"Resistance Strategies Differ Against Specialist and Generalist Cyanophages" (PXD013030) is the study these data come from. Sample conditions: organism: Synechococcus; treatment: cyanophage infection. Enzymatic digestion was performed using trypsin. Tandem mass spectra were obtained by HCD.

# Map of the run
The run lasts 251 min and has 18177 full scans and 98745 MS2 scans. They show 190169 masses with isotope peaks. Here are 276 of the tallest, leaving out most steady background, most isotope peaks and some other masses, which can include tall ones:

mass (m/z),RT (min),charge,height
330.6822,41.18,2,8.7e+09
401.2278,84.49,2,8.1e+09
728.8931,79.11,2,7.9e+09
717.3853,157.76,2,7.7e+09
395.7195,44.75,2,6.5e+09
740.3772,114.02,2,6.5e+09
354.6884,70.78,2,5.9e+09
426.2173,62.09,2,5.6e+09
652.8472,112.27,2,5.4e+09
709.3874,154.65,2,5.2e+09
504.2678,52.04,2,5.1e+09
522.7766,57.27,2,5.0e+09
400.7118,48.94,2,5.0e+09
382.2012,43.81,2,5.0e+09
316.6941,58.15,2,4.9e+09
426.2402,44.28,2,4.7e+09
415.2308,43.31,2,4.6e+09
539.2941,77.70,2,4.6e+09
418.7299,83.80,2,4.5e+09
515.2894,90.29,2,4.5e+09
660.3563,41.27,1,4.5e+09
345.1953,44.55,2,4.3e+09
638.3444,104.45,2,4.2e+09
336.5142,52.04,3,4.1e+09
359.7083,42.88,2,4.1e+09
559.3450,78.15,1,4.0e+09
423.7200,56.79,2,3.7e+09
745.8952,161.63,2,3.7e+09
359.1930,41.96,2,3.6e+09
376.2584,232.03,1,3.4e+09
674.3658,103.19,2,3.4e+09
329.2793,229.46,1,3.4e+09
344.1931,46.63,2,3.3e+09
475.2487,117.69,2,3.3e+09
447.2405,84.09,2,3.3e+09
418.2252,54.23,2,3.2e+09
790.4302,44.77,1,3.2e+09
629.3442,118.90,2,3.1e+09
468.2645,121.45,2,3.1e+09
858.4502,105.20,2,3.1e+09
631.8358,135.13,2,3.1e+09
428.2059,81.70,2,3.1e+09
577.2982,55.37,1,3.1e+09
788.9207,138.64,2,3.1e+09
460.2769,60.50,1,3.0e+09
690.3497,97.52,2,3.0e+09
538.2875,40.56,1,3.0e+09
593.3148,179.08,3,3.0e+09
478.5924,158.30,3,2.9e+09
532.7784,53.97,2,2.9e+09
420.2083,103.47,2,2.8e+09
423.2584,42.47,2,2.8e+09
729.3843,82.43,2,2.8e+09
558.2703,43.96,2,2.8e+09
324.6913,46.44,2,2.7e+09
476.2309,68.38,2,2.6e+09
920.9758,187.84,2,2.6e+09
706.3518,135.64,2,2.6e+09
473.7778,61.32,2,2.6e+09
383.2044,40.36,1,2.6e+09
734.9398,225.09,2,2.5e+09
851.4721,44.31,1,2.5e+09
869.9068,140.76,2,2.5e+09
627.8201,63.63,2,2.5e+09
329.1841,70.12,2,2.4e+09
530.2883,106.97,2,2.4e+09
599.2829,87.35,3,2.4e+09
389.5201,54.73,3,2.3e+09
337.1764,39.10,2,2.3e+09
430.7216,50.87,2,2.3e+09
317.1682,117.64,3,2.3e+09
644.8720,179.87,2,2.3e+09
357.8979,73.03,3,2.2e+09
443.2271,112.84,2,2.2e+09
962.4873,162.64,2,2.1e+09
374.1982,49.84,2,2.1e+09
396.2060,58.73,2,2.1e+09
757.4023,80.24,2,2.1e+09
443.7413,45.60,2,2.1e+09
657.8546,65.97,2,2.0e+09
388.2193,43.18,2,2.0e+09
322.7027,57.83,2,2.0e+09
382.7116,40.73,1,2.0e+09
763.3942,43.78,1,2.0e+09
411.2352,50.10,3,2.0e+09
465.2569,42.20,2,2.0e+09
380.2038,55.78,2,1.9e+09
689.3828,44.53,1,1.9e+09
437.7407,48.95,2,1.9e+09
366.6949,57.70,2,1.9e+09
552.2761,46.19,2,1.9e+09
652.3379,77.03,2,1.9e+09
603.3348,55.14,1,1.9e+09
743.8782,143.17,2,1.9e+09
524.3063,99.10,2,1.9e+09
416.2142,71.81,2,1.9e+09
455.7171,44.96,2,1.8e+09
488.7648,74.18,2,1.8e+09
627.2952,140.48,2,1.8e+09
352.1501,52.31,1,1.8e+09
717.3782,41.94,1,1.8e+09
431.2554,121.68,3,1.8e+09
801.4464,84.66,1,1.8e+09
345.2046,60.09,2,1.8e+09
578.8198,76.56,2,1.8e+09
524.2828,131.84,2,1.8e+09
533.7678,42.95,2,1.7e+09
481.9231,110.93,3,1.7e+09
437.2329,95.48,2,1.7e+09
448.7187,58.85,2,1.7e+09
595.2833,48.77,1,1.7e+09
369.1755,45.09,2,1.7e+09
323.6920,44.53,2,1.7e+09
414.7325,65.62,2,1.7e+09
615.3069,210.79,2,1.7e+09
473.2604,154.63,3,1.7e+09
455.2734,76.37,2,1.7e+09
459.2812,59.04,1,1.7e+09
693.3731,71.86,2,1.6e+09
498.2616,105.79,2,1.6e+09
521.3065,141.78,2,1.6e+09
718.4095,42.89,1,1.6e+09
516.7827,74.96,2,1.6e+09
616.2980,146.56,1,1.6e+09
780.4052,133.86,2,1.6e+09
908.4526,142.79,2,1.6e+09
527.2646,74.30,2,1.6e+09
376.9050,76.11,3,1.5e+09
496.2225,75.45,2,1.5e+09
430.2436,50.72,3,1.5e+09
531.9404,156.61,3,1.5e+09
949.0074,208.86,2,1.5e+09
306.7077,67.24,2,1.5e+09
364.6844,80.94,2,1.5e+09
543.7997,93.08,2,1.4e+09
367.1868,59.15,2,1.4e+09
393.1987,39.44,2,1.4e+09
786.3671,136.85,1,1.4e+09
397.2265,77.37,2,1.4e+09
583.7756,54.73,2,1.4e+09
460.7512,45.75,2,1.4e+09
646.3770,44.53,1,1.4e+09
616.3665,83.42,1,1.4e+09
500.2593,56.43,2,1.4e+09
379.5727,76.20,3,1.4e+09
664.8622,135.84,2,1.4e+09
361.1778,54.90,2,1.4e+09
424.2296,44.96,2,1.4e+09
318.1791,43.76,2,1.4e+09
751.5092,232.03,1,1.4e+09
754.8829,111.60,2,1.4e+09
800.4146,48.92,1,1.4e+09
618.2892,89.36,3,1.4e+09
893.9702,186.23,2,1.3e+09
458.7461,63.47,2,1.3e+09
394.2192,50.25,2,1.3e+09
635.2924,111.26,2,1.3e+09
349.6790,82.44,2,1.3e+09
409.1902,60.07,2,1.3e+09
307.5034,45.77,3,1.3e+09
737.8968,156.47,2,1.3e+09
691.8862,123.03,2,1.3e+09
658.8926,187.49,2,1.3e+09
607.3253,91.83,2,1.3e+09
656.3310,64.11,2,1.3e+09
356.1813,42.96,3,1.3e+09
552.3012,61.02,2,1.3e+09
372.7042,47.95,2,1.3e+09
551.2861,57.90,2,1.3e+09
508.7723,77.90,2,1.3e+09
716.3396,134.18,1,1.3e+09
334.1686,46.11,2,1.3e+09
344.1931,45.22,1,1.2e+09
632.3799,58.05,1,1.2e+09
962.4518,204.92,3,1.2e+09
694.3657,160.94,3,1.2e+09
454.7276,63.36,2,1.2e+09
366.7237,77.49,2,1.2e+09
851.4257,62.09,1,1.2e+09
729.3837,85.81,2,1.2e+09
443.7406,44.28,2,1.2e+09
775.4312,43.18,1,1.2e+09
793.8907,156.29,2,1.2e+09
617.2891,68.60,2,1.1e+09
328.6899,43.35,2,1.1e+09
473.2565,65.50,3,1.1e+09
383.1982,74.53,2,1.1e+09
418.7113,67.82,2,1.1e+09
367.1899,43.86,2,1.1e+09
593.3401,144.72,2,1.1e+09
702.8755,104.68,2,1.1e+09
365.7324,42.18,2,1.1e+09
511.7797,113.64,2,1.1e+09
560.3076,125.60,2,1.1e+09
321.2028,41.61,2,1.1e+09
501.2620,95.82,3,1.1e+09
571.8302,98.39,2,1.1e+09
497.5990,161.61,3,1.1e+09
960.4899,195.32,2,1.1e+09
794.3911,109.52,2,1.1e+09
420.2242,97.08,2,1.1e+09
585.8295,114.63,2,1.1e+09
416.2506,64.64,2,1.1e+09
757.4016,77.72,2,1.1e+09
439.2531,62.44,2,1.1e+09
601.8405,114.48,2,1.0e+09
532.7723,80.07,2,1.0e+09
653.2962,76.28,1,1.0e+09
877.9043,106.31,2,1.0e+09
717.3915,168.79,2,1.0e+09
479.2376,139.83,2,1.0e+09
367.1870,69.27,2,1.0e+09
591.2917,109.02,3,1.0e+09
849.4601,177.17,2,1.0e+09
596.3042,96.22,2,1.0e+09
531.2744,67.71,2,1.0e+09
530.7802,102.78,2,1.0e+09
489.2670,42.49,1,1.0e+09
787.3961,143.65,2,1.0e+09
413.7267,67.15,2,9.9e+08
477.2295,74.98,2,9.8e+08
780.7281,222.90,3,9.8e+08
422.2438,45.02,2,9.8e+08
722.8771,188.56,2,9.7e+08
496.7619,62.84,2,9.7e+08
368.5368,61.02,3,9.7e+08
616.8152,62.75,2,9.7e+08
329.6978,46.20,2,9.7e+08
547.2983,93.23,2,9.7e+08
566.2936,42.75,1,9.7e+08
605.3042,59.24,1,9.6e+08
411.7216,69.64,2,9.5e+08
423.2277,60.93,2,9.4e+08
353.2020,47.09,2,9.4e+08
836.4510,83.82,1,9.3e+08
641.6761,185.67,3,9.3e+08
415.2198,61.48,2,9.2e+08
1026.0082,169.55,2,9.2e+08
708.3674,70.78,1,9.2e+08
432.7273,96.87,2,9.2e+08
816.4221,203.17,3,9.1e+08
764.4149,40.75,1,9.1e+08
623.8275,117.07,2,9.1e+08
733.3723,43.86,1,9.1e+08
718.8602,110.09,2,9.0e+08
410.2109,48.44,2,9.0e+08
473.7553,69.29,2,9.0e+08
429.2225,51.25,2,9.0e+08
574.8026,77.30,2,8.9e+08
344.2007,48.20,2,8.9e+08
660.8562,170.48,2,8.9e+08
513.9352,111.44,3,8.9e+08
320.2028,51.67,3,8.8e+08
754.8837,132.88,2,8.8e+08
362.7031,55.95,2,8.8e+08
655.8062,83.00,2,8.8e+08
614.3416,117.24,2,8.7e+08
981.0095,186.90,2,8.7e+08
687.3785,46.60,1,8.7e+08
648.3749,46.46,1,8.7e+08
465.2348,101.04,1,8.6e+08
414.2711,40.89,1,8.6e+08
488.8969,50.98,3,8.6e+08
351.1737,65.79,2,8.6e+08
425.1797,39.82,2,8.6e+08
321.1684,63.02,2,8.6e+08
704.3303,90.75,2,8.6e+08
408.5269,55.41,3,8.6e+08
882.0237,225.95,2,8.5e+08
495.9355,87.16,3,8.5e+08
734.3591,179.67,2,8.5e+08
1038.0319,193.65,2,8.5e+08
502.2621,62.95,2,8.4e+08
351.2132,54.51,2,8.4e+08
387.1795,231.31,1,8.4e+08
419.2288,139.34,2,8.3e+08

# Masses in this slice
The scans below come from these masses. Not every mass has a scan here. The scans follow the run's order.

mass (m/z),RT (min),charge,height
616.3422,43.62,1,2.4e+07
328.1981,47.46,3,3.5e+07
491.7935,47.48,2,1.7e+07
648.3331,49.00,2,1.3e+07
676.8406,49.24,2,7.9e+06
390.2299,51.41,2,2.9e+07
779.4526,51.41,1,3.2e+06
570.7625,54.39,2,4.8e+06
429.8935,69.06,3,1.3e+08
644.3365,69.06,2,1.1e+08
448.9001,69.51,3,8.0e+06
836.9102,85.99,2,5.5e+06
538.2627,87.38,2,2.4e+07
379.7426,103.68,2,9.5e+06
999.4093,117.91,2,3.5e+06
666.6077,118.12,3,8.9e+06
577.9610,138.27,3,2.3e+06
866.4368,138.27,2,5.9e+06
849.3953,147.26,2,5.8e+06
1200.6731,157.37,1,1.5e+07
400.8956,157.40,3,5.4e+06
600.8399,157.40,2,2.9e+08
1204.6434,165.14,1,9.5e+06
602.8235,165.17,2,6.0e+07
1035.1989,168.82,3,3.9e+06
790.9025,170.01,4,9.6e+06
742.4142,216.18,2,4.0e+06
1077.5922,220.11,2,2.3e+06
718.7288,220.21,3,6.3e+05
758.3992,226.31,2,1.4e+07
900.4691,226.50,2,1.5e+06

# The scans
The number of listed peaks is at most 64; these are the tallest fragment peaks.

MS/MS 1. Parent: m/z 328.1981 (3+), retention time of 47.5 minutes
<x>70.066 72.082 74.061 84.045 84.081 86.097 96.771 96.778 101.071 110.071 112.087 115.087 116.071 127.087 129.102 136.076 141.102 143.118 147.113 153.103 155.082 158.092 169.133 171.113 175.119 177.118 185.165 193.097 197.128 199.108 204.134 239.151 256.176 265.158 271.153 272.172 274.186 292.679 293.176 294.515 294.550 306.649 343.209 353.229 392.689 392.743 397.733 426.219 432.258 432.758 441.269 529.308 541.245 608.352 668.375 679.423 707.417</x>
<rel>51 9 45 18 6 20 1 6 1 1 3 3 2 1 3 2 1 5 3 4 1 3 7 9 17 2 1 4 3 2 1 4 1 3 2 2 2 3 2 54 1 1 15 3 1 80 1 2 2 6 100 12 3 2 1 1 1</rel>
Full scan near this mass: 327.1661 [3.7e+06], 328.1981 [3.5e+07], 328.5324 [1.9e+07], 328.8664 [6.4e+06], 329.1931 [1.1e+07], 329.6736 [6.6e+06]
Identified fragments: 175.119 is y1, 274.186 is y2, 432.258 is y4, 529.308 is y5, 265.158 is y5 2+, 343.209 is y6 2+, 392.743 is y7 2+, 441.269 is y8 2+, 294.515 is y8 3+, 199.108 is b2, 158.092 is y1-NH3, 256.176 is y2-H2O, 432.758 is y8-NH3 2+, 74.061 is a1, 171.113 is a2, 169.133 is internal PV-CO, 197.128 is internal PV, 353.229 is internal PVR, 608.352 is internal PVRPSA, 70.066 is imm. P, 72.082 is imm. V, 112.087 is imm. R-NH3
Sequences that fit:
* TPVRPSAVR (confidence 99%)

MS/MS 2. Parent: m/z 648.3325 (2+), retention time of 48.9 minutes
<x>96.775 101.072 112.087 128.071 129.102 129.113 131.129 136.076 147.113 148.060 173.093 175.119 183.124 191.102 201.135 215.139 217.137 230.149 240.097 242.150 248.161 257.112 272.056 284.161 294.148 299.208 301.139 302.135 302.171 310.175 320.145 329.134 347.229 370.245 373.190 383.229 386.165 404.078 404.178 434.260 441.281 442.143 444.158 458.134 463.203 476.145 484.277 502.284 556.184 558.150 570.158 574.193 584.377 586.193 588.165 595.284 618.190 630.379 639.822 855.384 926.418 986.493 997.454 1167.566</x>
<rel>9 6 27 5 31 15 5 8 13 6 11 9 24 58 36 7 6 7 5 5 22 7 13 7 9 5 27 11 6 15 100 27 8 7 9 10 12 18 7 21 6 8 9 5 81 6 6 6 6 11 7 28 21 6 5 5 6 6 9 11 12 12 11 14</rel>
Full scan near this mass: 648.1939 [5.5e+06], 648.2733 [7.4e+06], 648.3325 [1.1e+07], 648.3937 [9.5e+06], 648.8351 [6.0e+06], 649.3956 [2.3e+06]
Identified fragments: 147.113 is y1, 310.175 is y2, 855.384 is y7, 926.418 is y8, 997.454 is y9, 1167.566 is y11, 299.208 is b3, 370.245 is b4, 441.281 is b5, 986.493 is b10, 129.102 is y1-H2O, 639.822 is parent-NH3 2+, 101.072 is imm. Q, 136.076 is imm. Y
Sequences that fit:
* KGLAASSQNEYK (confidence 90%)

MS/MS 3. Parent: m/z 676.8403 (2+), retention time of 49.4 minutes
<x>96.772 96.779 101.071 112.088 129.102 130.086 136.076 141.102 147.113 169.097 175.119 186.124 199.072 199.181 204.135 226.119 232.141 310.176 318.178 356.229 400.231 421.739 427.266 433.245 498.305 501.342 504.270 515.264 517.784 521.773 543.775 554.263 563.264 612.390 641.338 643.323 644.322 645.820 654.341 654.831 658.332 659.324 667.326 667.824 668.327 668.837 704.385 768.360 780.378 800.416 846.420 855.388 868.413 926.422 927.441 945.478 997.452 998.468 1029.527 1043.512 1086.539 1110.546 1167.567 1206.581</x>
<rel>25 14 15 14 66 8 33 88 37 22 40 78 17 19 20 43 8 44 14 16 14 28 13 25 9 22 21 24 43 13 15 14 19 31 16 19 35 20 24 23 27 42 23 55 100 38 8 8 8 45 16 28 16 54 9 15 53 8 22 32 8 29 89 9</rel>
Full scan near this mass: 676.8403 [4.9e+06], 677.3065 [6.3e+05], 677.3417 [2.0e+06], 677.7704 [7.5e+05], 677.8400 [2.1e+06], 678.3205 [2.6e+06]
Identified fragments: 147.113 is y1, 310.176 is y2, 768.360 is y6, 855.388 is y7, 926.422 is y8, 997.452 is y9, 1110.546 is y10, 1167.567 is y11, 356.229 is b3, 427.266 is b4, 498.305 is b5, 1043.512 is b10, 1206.581 is b11, 129.102 is y1-H2O, 130.086 is y1-NH3, 226.119 is b2-NH3, 668.327 is parent-NH3 2+, 101.071 is imm. Q, 136.076 is imm. Y
Sequences that fit:
* K[Carbamidomethyl]GLAASSQNEYK (confidence 50%)
* [Carbamidomethyl]-KGLAASSQNEYK (confidence 40%)

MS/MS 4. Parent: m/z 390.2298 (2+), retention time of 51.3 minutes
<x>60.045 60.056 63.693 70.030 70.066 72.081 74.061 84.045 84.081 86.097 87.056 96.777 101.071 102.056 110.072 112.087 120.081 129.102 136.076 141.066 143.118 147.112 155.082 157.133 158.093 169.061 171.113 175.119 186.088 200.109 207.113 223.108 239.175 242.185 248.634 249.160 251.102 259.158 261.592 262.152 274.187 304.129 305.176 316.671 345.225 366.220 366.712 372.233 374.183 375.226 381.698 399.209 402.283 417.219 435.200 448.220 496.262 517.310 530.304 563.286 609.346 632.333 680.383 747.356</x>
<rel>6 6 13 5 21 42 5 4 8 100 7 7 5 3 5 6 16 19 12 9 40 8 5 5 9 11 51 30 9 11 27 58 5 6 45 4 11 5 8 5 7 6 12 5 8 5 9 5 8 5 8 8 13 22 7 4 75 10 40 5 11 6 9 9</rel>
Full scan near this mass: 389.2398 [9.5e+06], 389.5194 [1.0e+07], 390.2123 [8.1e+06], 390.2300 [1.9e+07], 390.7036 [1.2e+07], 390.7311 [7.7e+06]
Identified fragments: 175.119 is y1, 262.152 is y2, 399.209 is y3, 496.262 is y4, 248.634 is y4 2+, 609.346 is y5, 305.176 is y5 2+, 680.383 is y6, 171.113 is b2, 158.093 is y1-NH3, 143.118 is a2, 60.045 is imm. S, 70.066 is imm. P, 72.081 is imm. V, 86.097 is imm. L/I, 110.072 is imm. H, 112.087 is imm. R-NH3
Sequences that fit:
* VALPHSR (confidence 99%)

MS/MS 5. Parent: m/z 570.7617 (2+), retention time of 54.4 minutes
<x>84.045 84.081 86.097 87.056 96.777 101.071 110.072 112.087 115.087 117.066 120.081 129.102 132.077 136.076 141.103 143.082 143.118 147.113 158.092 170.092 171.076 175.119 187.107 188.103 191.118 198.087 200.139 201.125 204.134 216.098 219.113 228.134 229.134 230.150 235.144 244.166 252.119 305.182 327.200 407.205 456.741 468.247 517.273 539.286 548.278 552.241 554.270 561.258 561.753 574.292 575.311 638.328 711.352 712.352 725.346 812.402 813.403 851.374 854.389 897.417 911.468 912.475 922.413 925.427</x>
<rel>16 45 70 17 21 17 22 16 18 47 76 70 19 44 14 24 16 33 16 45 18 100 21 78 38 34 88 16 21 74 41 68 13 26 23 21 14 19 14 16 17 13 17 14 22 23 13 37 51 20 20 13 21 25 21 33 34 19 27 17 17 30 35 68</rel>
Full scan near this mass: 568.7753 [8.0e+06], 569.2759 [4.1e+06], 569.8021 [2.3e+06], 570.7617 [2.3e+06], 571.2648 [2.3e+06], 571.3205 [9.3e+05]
Identified fragments: 147.113 is y1, 305.182 is y3, 468.247 is y4, 539.286 is y5, 725.346 is y7, 854.389 is y8, 925.427 is y9, 216.098 is b2, 129.102 is y1-H2O, 200.139 is y2-H2O, 201.125 is y2-NH3, 198.087 is b2-H2O, 117.066 is a1, 188.103 is a2, 561.753 is parent-H2O 2+, 84.045 is imm. E-H2O, 84.081 is imm. K-NH3, 136.076 is imm. Y
Sequences that fit:
* [Carbamidomethyl]-SAAEDAAYSAK (confidence 70%)
* none of these (confidence 30%)

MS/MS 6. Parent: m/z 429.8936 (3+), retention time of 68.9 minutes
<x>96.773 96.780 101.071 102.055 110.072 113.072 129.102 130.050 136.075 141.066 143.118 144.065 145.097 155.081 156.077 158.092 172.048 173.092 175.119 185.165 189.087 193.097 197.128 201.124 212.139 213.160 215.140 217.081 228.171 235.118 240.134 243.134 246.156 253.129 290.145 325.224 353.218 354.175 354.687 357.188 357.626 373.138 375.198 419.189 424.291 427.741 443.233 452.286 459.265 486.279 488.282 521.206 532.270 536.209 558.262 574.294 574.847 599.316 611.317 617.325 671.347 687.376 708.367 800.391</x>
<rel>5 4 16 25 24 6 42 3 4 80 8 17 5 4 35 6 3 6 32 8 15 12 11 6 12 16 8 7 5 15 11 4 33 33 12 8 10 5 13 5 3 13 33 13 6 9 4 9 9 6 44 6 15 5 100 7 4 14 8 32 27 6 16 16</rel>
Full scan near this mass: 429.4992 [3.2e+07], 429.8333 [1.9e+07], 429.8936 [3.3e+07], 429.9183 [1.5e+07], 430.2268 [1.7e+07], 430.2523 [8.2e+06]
Identified fragments: 175.119 is y1, 246.156 is y2, 375.198 is y3, 488.282 is y4, 617.325 is y5, 443.233 is b4, 558.262 is b5, 671.347 is b6, 800.391 is b7, 158.092 is y1-NH3, 357.188 is y3-H2O, 599.316 is y5-H2O, 101.071 is imm. Q, 102.055 is imm. E
Sequences that fit:
* RQASDIEIEAR (confidence 99%)

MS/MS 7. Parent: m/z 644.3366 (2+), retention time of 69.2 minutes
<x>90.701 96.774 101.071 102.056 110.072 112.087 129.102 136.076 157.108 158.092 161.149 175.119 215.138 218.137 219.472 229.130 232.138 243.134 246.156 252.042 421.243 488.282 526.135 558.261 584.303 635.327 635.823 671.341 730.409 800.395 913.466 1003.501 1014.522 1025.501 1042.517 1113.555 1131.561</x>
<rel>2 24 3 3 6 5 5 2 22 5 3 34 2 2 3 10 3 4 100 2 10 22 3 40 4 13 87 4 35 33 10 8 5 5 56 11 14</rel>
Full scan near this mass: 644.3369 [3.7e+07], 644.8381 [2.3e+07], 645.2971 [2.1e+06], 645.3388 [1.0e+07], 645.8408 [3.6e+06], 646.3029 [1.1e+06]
Same neutral mass as scan 6, in a different charge state and at about the same time. Shared peaks include that scan's b5, b6, b7, y1, y2 and y4.
Identified fragments: 175.119 is y1, 246.156 is y2, 488.282 is y4, 730.409 is y6, 1003.501 is y9, 1131.561 is y10, 558.261 is b5, 671.341 is b6, 800.395 is b7, 913.466 is b8, 1042.517 is b9, 1113.555 is b10, 157.108 is y1-H2O, 158.092 is y1-NH3, 229.130 is y2-NH3, 1025.501 is b9-NH3, 1014.522 is a9, 635.327 is parent-H2O 2+, 635.823 is parent-NH3 2+, 215.138 is internal IE-CO, 243.134 is internal IE, 101.071 is imm. Q, 102.056 is imm. E, 112.087 is imm. R-NH3
Sequences that fit:
* RQASDIEIEAR (confidence 99%)

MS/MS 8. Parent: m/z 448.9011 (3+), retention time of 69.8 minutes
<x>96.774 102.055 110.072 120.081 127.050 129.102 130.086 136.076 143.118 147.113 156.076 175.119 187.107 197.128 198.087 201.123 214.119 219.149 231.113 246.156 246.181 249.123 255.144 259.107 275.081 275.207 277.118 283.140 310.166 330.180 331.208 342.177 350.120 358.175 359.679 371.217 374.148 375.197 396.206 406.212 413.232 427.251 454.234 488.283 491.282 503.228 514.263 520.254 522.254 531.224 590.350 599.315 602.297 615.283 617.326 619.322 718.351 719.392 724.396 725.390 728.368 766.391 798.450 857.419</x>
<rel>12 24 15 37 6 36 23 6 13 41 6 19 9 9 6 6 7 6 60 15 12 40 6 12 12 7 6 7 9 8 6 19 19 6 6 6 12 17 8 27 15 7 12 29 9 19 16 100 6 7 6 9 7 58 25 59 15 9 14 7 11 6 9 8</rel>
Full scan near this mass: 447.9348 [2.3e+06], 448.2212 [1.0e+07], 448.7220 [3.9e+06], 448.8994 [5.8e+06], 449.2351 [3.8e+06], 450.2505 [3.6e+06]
Compared with scan 6, this peptide measures about 57.02 Da heavier. Recurring here: that scan's y1, y2, y3, y4 and y5. Moved by the same mass: that scan's b5 to 615.283, b6 to 728.368, b7 to 857.419.
Identified fragments: 175.119 is y1, 246.156 is y2, 375.197 is y3, 488.283 is y4, 617.326 is y5, 615.283 is b5, 728.368 is b6, 857.419 is b7, 358.175 is y3-NH3, 599.315 is y5-H2O, 102.055 is imm. E
Sequences that fit:
* [Carbamidomethyl]-RQASDIEIEAR (confidence 55%)
* none of these (confidence 45%)

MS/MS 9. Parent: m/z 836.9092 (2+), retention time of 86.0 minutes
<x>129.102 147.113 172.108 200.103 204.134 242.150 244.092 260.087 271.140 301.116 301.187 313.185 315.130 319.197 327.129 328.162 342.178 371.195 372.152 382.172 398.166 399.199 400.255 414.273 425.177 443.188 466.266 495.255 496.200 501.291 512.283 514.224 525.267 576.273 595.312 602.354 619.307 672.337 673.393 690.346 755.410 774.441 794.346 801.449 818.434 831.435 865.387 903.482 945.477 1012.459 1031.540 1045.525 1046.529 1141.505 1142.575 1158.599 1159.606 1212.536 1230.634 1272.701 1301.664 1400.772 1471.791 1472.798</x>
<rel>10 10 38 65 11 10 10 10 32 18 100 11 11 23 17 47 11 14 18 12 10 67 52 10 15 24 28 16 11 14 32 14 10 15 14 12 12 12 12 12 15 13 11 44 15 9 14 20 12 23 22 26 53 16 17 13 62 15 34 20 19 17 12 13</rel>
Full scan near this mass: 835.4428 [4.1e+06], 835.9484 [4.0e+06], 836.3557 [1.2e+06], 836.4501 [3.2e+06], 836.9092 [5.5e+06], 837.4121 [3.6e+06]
Identified fragments: no assignments
Sequences that fit: no confident match

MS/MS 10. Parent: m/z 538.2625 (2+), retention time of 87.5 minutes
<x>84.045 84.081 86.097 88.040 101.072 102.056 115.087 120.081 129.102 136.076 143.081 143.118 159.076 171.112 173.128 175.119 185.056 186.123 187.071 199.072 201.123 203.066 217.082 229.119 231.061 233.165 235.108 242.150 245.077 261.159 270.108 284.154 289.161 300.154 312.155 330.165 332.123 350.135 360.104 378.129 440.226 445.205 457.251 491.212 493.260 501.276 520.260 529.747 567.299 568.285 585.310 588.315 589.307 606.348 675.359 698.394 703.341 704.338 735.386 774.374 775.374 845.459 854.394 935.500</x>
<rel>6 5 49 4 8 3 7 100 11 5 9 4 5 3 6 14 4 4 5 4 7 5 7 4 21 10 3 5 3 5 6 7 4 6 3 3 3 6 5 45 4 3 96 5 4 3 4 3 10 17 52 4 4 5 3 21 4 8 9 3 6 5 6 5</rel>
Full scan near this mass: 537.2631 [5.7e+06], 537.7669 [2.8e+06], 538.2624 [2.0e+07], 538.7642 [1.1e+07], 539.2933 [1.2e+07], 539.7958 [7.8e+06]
Identified fragments: 175.119 is y1, 289.161 is y2, 457.251 is y4, 585.310 is y5, 698.394 is y6, 845.459 is y7, 231.061 is b2, 378.129 is b3, 491.212 is b4, 440.226 is y4-NH3, 568.285 is y5-NH3, 88.040 is a1, 203.066 is a2, 350.135 is a3, 529.747 is parent-NH3 2+, 233.165 is internal FI-CO, 242.150 is internal IQ, 261.159 is internal FI, 84.045 is imm. Q-NH3, 86.097 is imm. L/I, 101.072 is imm. Q, 120.081 is imm. F
Sequences that fit:
* DDFIQPANR (confidence 99%)

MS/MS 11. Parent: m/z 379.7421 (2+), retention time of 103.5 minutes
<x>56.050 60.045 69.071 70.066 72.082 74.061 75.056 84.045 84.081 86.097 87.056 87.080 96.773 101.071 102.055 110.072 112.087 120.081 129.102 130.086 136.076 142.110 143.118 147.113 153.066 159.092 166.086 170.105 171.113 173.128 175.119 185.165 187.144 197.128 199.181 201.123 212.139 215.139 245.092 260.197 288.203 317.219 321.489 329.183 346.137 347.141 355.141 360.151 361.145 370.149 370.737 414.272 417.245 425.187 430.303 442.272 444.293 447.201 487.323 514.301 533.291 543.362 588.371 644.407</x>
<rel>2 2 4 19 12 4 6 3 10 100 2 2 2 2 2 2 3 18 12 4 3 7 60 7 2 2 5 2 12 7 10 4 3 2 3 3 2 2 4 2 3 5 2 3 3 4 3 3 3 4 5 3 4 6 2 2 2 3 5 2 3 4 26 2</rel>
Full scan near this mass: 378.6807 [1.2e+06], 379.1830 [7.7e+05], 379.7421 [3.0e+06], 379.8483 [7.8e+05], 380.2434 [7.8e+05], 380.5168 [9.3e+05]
Identified fragments: 147.113 is y1, 260.197 is y2, 317.219 is y3, 430.303 is y4, 487.323 is y5, 588.371 is y6, 171.113 is b1, 329.183 is b3, 129.102 is y1-H2O, 130.086 is y1-NH3, 143.118 is a1, 370.737 is parent-H2O 2+, 74.061 is imm. T, 84.081 is imm. K-NH3, 86.097 is imm. L/I
Sequences that fit:
* [Carbamidomethyl]-ITGIGLK (confidence 45%)
* [Carbamidomethyl]-LTGLGLK (confidence 45%)

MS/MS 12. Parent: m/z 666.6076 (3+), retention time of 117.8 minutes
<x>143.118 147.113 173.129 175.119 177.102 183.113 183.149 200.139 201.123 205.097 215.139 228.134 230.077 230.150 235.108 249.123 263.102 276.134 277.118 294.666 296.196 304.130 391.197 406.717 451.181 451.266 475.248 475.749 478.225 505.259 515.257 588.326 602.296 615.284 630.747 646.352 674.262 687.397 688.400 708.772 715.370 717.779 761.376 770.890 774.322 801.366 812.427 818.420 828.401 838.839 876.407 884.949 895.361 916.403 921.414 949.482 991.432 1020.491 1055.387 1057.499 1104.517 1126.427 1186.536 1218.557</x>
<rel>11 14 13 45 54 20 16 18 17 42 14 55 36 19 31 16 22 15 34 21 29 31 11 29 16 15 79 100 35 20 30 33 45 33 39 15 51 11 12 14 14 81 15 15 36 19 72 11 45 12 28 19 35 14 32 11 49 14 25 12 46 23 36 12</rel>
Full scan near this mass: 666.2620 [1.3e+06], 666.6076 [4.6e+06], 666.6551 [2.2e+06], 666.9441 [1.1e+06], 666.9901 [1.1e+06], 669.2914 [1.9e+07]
Identified fragments: 175.119 is y1, 391.197 is y3, 478.225 is y4, 615.284 is y5, 801.366 is y6, 630.747 is y11 2+, 674.262 is y12 2+, 717.779 is y13 2+, 774.322 is y14 2+, 838.839 is y15 2+, 451.181 is b4, 708.772 is y13-H2O 2+, 304.130 is b3-H2O, 230.077 is internal GGD
Sequences that fit:
* SSFELSSGGDDDWHSSER (confidence 99%)

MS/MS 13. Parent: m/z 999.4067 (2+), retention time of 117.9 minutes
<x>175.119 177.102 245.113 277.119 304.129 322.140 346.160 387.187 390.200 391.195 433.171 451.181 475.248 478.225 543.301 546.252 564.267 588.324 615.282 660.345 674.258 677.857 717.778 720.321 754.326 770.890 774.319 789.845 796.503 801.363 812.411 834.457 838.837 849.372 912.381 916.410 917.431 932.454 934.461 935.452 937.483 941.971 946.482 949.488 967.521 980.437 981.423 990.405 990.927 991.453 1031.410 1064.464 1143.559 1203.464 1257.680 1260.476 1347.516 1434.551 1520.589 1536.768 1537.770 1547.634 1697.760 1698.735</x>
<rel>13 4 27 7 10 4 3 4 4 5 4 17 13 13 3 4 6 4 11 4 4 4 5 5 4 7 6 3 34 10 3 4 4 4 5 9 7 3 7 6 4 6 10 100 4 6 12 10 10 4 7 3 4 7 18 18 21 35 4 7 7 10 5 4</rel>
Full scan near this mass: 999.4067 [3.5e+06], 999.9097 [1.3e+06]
Same neutral mass as scan 12, at another charge and at about the same time. The peaks in common include scan 12's y3, y4, y5, y6, y12 2+, y13 2+, y14 2+ and y15 2+.
Identified fragments: 175.119 is y1, 391.195 is y3, 478.225 is y4, 615.282 is y5, 801.363 is y6, 1031.410 is y8, 1203.464 is y10, 1260.476 is y11, 1347.516 is y12, 674.258 is y12 2+, 1434.551 is y13, 717.778 is y13 2+, 1547.634 is y14, 774.319 is y14 2+, 838.837 is y15 2+, 912.381 is y16 2+, 322.140 is b3, 451.181 is b4, 564.267 is b5, 1520.589 is b14, 304.129 is b3-H2O, 433.171 is b4-H2O, 546.252 is b5-H2O, 720.321 is b7-H2O, 990.405 is parent-H2O 2+, 390.200 is internal FEL
Sequences that fit:
* SSFELSSGGDDDWHSSER (confidence 99%)

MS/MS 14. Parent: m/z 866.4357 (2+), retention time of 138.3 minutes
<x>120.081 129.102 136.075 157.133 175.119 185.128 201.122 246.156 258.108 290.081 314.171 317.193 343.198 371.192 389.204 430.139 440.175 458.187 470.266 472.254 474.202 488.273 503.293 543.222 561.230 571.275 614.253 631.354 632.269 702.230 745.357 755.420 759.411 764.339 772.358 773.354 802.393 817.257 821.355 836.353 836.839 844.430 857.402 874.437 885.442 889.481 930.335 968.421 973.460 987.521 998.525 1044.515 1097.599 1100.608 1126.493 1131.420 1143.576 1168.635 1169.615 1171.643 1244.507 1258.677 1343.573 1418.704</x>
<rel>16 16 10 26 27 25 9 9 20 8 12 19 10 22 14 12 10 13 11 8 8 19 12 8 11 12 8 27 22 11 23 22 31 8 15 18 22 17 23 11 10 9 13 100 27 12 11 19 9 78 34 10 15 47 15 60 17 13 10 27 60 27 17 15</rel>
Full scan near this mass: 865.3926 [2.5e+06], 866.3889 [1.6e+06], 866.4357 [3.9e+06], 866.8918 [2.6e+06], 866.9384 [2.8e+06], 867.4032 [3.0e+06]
Identified fragments: 175.119 is y1, 246.156 is y2, 317.193 is y3, 503.293 is y5, 631.354 is y7, 759.411 is y8, 874.437 is y9, 987.521 is y10, 1100.608 is y11, 1171.643 is y12, 1258.677 is y13, 1418.704 is y14, 185.128 is b2, 314.171 is b3, 474.202 is b4, 561.230 is b5, 632.269 is b6, 745.357 is b7, 973.460 is b9, 857.402 is y9-NH3, 543.222 is b5-H2O, 157.133 is a2, 290.081 is internal EC[Carbamidomethyl]
Sequences that fit:
* AIEC[Carbamidomethyl]SALIDQGASVAAR (confidence 99%)

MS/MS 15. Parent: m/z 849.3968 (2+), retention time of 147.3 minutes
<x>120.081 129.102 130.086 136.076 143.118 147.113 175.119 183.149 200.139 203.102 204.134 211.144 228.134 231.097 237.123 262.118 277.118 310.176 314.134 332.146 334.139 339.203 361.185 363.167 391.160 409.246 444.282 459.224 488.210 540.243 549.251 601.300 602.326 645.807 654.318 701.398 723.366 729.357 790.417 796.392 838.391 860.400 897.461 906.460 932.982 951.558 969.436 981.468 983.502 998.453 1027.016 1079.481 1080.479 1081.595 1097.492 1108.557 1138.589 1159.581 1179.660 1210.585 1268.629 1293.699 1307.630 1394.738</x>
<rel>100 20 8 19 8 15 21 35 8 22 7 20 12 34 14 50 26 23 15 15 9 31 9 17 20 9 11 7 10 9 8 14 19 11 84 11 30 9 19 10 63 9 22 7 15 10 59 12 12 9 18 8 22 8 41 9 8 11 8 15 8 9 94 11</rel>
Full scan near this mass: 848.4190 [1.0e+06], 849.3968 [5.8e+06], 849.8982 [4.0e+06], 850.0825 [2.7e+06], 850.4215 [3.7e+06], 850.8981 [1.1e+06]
Identified fragments: 147.113 is y1, 310.176 is y2, 409.246 is y3, 723.366 is y6, 838.391 is y7, 969.436 is y8, 1097.492 is y9, 549.251 is y9 2+, 1210.585 is y10, 1307.630 is y11, 654.318 is y11 2+, 262.118 is b3, 391.160 is b4, 488.210 is b5, 601.300 is b6, 729.357 is b7, 860.400 is b8, 129.102 is y1-H2O, 130.086 is y1-NH3, 1079.481 is y9-H2O, 1080.479 is y9-NH3, 540.243 is y9-H2O 2+, 645.807 is y11-NH3 2+, 363.167 is a4, 183.149 is internal PI-CO, 211.144 is internal PI, 277.118 is internal FE, 334.139 is internal GFE, 339.203 is internal PIQ, 120.081 is imm. F, 136.076 is imm. Y
Sequences that fit:
* GGFEPIQMN[Deamidated]GQEVYK (confidence 99%)

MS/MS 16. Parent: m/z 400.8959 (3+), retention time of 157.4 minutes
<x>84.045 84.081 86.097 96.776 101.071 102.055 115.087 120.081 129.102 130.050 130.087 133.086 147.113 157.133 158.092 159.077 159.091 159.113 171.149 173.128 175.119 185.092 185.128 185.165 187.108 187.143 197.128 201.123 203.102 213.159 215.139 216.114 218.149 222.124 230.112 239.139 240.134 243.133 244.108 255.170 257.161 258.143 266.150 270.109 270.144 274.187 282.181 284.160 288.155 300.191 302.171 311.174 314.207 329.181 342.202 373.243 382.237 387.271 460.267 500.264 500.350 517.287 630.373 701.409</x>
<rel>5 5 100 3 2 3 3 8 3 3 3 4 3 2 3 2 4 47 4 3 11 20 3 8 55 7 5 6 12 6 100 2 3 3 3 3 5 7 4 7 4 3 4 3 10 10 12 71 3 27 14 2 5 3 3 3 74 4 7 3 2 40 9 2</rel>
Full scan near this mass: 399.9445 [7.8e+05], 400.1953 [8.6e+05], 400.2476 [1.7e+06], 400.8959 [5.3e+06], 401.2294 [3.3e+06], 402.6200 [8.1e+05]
Identified fragments: 175.119 is y1, 274.187 is y2, 460.267 is y3, 517.287 is y4, 630.373 is y5, 701.409 is y6, 213.159 is b2, 342.202 is b3, 158.092 is y1-NH3, 257.161 is y2-NH3, 222.124 is y3-NH3 2+, 185.165 is a2, 314.207 is a3, 230.112 is internal SAA, 84.045 is imm. E-H2O, 86.097 is imm. L/I, 102.055 is imm. E, 159.091 is imm. W
Sequences that fit:
* VLESAALGWVR (confidence 99%)

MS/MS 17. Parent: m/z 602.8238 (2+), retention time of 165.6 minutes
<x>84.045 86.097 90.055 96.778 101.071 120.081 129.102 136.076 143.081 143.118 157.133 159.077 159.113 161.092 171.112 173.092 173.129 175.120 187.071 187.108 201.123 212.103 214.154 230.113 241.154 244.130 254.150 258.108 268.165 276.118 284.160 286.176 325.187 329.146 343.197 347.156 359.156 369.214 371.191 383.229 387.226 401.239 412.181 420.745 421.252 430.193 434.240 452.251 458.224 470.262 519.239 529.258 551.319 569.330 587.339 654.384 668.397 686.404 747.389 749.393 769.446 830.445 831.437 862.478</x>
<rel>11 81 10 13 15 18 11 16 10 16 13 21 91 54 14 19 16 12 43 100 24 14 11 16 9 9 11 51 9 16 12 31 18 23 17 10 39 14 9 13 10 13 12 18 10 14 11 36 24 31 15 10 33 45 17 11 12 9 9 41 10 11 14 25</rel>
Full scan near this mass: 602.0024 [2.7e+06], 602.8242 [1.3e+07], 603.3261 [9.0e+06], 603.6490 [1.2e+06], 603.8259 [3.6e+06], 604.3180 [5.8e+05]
Identified fragments: 90.055 is y1, 161.092 is y2, 276.118 is y3, 347.156 is y4, 519.239 is y6, 187.108 is b2, 286.176 is b3, 387.226 is b4, 587.339 is b6, 686.404 is b7, 143.081 is y2-H2O, 258.108 is y3-H2O, 329.146 is y4-H2O, 268.165 is b3-H2O, 369.214 is b4-H2O, 470.262 is b5-H2O, 569.330 is b6-H2O, 668.397 is b7-H2O, 769.446 is b8-H2O, 159.113 is a2, 159.077 is internal AD-CO, 173.092 is internal TA, 173.129 is internal VT-CO, 187.071 is internal AD, 201.123 is internal VT, 244.130 is internal TAA, 343.197 is internal VTAA, 359.156 is internal TAAD, 401.239 is internal VVTT
Sequences that fit:
* SVVTTVVTAADAA (confidence 99%)

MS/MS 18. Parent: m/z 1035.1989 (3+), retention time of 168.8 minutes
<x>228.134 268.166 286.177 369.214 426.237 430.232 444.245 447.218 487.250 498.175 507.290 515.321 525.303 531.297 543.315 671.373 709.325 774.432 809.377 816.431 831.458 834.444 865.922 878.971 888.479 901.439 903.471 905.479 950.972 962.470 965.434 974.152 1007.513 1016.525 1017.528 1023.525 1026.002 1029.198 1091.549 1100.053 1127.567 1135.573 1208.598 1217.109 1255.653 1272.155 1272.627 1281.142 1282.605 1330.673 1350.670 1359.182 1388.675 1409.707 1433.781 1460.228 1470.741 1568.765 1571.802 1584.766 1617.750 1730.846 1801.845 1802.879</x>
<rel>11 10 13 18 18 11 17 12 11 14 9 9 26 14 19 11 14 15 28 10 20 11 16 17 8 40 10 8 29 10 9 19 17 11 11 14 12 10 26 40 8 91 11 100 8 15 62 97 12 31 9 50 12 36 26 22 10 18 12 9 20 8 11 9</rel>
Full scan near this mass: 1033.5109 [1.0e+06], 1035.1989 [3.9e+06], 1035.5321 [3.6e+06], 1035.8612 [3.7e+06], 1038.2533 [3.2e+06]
Identified fragments: 531.297 is y4, 774.432 is y6, 903.471 is y7, 1388.675 is y11, 1617.750 is y14, 809.377 is y14 2+, 1730.846 is y15, 865.922 is y15 2+, 901.439 is y16 2+, 950.972 is y17 2+, 1007.513 is y18 2+, 1100.053 is y20 2+, 1135.573 is y21 2+, 1217.109 is y22 2+, 1281.142 is y23 2+, 1330.673 is y24 2+, 1359.182 is y25 2+, 1409.707 is y26 2+, 1460.228 is y27 2+, 286.177 is b3, 444.245 is b5, 543.315 is b6, 671.373 is b7, 834.444 is b8, 905.479 is b9, 1255.653 is y10-H2O, 1091.549 is y20-NH3 2+, 1208.598 is y22-NH3 2+, 1272.627 is y23-NH3 2+, 1350.670 is y25-NH3 2+, 268.166 is b3-H2O, 369.214 is b4-H2O, 426.237 is b5-H2O, 525.303 is b6-H2O, 816.431 is b8-H2O, 515.321 is a6, 1029.198 is parent-H2O 3+, 228.134 is internal VQ
Sequences that fit:
* ALTTGVQYAQGLVALGGDDEQLEKDNNKR (confidence 99%)

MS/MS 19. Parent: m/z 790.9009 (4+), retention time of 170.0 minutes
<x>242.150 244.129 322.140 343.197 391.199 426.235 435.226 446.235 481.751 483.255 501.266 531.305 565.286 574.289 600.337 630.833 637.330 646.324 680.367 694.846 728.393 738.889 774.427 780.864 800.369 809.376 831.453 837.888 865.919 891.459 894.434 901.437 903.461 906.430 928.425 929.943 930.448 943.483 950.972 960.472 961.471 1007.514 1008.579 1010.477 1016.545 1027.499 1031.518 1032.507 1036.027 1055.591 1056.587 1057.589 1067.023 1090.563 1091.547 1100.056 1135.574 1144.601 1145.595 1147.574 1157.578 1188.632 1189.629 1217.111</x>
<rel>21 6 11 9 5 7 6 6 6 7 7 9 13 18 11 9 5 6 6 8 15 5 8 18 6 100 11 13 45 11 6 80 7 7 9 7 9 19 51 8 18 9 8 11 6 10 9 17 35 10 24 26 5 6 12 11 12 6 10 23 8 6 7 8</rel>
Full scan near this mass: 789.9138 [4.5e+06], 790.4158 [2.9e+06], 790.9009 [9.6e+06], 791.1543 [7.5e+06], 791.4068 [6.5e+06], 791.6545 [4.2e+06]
Relative to scan 18, this peptide measures about 57.00 Da heavier. Recurring here: scan 18's y14 2+, y15 2+, y16 2+, y17 2+, y18 2+, y20 2+, y21 2+ and y22 2+. Moved by the same mass: scan 18's b8 to 891.459.
Identified fragments: 531.305 is y4, 646.324 is y5, 774.427 is y6, 903.461 is y7, 1016.545 is y8, 1144.601 is y9, 637.330 is y10 2+, 694.846 is y11 2+, 780.864 is y13 2+, 809.376 is y14 2+, 865.919 is y15 2+, 901.437 is y16 2+, 950.972 is y17 2+, 1007.514 is y18 2+, 1036.027 is y19 2+, 1100.056 is y20 2+, 1135.574 is y21 2+, 1217.111 is y22 2+, 242.150 is b2, 343.197 is b3, 501.266 is b5, 600.337 is b6, 728.393 is b7, 891.459 is b8, 1090.563 is b10, 1147.574 is b11, 800.369 is y14-H2O 2+, 1091.547 is y20-NH3 2+, 426.235 is b4-H2O, 483.255 is b5-H2O, 244.129 is internal KD, 391.199 is internal VQY
Sequences that fit:
* [Carbamidomethyl]-ALTTGVQYAQGLVALGGDDEQLEKDNNKR (confidence 60%)
* none of these (confidence 40%)

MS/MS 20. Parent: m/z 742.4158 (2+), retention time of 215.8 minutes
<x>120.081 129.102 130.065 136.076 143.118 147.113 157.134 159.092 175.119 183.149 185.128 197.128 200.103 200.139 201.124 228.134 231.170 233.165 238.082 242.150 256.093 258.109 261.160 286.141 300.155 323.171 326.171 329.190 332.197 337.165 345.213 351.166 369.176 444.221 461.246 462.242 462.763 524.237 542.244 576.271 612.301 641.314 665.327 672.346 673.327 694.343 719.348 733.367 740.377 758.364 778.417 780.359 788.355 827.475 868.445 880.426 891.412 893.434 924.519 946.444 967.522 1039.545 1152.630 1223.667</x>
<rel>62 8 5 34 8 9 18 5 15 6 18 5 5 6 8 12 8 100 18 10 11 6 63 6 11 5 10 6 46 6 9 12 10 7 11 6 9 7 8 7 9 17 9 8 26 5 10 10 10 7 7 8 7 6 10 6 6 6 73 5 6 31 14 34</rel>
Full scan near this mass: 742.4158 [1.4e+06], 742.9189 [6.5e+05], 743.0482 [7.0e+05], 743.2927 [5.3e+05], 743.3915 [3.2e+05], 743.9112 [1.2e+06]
Identified fragments: 147.113 is y1, 924.519 is y8, 462.763 is y8 2+, 1039.545 is y9, 1152.630 is y10, 1223.667 is y11, 261.160 is b2, 332.197 is b3, 129.102 is y1-H2O, 233.165 is a2, 157.134 is internal IA-CO, 185.128 is internal IA, 300.155 is internal ALD, 326.171 is internal LDP, 665.327 is internal PSGYFL, 120.081 is imm. F, 136.076 is imm. Y
Sequences that fit:
* FIALDPSGYFLIK (confidence 99%)

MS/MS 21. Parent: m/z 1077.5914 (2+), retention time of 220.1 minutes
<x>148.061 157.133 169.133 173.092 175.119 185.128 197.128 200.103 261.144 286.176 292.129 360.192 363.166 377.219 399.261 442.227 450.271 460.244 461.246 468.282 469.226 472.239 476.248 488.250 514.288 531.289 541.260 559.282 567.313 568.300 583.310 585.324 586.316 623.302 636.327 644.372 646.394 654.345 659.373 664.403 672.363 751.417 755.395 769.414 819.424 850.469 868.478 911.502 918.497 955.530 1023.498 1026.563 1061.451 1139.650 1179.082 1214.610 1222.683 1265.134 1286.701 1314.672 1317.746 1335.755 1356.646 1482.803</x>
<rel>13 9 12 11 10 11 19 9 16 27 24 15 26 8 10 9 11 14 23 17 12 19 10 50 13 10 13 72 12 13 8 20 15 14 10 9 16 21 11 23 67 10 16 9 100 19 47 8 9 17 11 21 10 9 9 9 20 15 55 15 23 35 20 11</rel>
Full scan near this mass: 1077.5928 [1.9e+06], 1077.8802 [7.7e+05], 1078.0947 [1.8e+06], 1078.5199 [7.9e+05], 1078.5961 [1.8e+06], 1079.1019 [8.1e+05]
Identified fragments: 148.061 is y1, 261.144 is y2, 460.244 is y4, 623.302 is y5, 819.424 is y7, 918.497 is y8, 1286.701 is y12, 1482.803 is y14, 173.092 is b2, 286.176 is b3, 399.261 is b4, 514.288 is b5, 585.324 is b6, 672.363 is b7, 769.414 is b8, 868.478 is b9, 1335.755 is b14, 442.227 is y4-H2O, 567.313 is b6-H2O, 654.345 is b7-H2O, 850.469 is b9-H2O, 1317.746 is b14-H2O, 157.133 is internal AI-CO, 169.133 is internal PV-CO, 185.128 is internal AI, 197.128 is internal PV, 200.103 is internal QA, 292.129 is internal YQ, 360.192 is internal PVY, 363.166 is internal YQA, 468.282 is internal PIGTV, 476.248 is internal YQAL, 488.250 is internal PVYQ
Sequences that fit:
* TAIIDASPVPIGTVPVYQALE (confidence 99%)

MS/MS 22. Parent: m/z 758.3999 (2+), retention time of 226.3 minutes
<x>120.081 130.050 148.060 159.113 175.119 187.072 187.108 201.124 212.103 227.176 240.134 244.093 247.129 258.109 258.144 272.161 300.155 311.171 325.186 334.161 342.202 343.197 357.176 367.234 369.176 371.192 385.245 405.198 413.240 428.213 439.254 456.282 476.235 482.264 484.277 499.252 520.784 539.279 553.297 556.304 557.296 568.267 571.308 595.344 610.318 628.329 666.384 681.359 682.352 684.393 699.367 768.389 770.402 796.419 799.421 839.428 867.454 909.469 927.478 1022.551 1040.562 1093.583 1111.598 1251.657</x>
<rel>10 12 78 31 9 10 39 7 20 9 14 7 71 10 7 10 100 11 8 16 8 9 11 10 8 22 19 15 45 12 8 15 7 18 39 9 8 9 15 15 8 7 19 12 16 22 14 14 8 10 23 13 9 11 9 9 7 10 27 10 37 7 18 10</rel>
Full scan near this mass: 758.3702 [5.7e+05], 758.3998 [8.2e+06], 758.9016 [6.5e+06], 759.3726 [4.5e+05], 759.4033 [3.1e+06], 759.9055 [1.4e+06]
Identified fragments: 148.060 is y1, 247.129 is y2, 334.161 is y3, 405.198 is y4, 476.235 is y5, 187.072 is b2, 300.155 is b3, 413.240 is b4, 484.277 is b5, 571.308 is b6, 684.393 is b7, 799.421 is b8, 927.478 is b9, 1040.562 is b10, 1111.598 is b11, 130.050 is y1-H2O, 699.367 is y7-H2O, 553.297 is b6-H2O, 666.384 is b7-H2O, 909.469 is b9-H2O, 1022.551 is b10-H2O, 1093.583 is b11-H2O, 1251.657 is b13-H2O, 272.161 is a3, 385.245 is a4, 456.282 is a5, 159.113 is internal SV-CO, 187.108 is internal SV, 201.124 is internal SL, 227.176 is internal LL, 240.134 is internal ASV-H2O, 244.093 is internal DQ, 258.144 is internal ASV, 342.202 is internal DLL, 343.197 is internal LAAS, 357.176 is internal LDQ, 428.213 is internal DQLA
Sequences that fit:
* ADLLASLDQLAASVE (confidence 99%)

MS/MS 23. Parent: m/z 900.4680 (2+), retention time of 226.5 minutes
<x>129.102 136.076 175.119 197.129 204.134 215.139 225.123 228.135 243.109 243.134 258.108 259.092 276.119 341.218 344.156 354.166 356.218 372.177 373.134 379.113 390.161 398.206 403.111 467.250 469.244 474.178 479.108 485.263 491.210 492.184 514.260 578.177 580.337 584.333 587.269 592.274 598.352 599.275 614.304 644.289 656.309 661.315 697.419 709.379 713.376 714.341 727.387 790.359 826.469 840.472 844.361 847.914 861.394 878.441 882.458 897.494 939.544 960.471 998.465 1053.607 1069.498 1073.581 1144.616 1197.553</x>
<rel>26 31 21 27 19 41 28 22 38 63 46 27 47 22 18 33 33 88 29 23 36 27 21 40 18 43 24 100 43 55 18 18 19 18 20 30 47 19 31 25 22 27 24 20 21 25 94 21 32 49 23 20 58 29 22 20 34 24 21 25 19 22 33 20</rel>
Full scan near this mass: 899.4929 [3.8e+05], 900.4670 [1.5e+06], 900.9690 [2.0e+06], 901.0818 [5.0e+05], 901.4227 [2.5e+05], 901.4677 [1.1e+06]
Identified fragments: 276.119 is y2, 390.161 is y3, 491.210 is y4, 661.315 is y6, 790.359 is y7, 861.394 is y8, 960.471 is y9, 243.134 is b2, 372.177 is b3, 485.263 is b4, 598.352 is b5, 727.387 is b6, 840.472 is b7, 939.544 is b8, 258.108 is y2-H2O, 259.092 is y2-NH3, 373.134 is y3-NH3, 474.178 is y4-NH3, 587.269 is y5-NH3, 644.289 is y6-NH3, 844.361 is y8-NH3, 225.123 is b2-H2O, 354.166 is b3-H2O, 467.250 is b4-H2O, 580.337 is b5-H2O, 709.379 is b6-H2O, 215.139 is a2, 243.109 is internal NQ, 344.156 is internal TNQ, 356.218 is internal IEI
Sequences that fit:
* EIEIIELVAEGLTNQE (confidence 99%)

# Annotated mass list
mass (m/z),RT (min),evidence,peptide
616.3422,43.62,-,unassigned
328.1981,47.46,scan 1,TPVRPSAVR
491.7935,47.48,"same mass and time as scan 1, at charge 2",TPVRPSAVR
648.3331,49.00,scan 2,KGLAASSQNEYK
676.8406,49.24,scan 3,K[Carbamidomethyl]GLAASSQNEYK (site uncertain)
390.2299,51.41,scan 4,VALPHSR
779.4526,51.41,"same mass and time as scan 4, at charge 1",VALPHSR
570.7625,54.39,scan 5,[Carbamidomethyl]-SAAEDAAYSAK (uncertain)
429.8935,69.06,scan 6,RQASDIEIEAR
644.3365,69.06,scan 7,RQASDIEIEAR
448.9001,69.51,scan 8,[Carbamidomethyl]-RQASDIEIEAR (uncertain)
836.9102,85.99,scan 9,unassigned
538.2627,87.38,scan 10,DDFIQPANR
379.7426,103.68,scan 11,[Carbamidomethyl]-ITGIGLK (I or L uncertain)
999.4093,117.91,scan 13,SSFELSSGGDDDWHSSER
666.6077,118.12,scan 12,SSFELSSGGDDDWHSSER
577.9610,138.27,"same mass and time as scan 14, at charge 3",AIEC[Carbamidomethyl]SALIDQGASVAAR
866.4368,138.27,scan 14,AIEC[Carbamidomethyl]SALIDQGASVAAR
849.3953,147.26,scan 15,GGFEPIQMN[Deamidated]GQEVYK
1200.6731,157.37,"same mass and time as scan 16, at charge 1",VLESAALGWVR
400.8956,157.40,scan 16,VLESAALGWVR
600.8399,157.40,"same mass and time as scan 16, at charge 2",VLESAALGWVR
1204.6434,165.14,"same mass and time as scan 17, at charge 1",SVVTTVVTAADAA
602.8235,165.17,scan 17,SVVTTVVTAADAA
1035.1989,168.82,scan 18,ALTTGVQYAQGLVALGGDDEQLEKDNNKR
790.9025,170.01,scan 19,[Carbamidomethyl]-ALTTGVQYAQGLVALGGDDEQLEKDNNKR (uncertain)
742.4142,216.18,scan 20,FIALDPSGYFLIK
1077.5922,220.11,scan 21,TAIIDASPVPIGTVPVYQALE
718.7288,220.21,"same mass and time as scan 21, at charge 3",TAIIDASPVPIGTVPVYQALE
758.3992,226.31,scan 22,ADLLASLDQLAASVE
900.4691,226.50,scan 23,EIEIIELVAEGLTNQE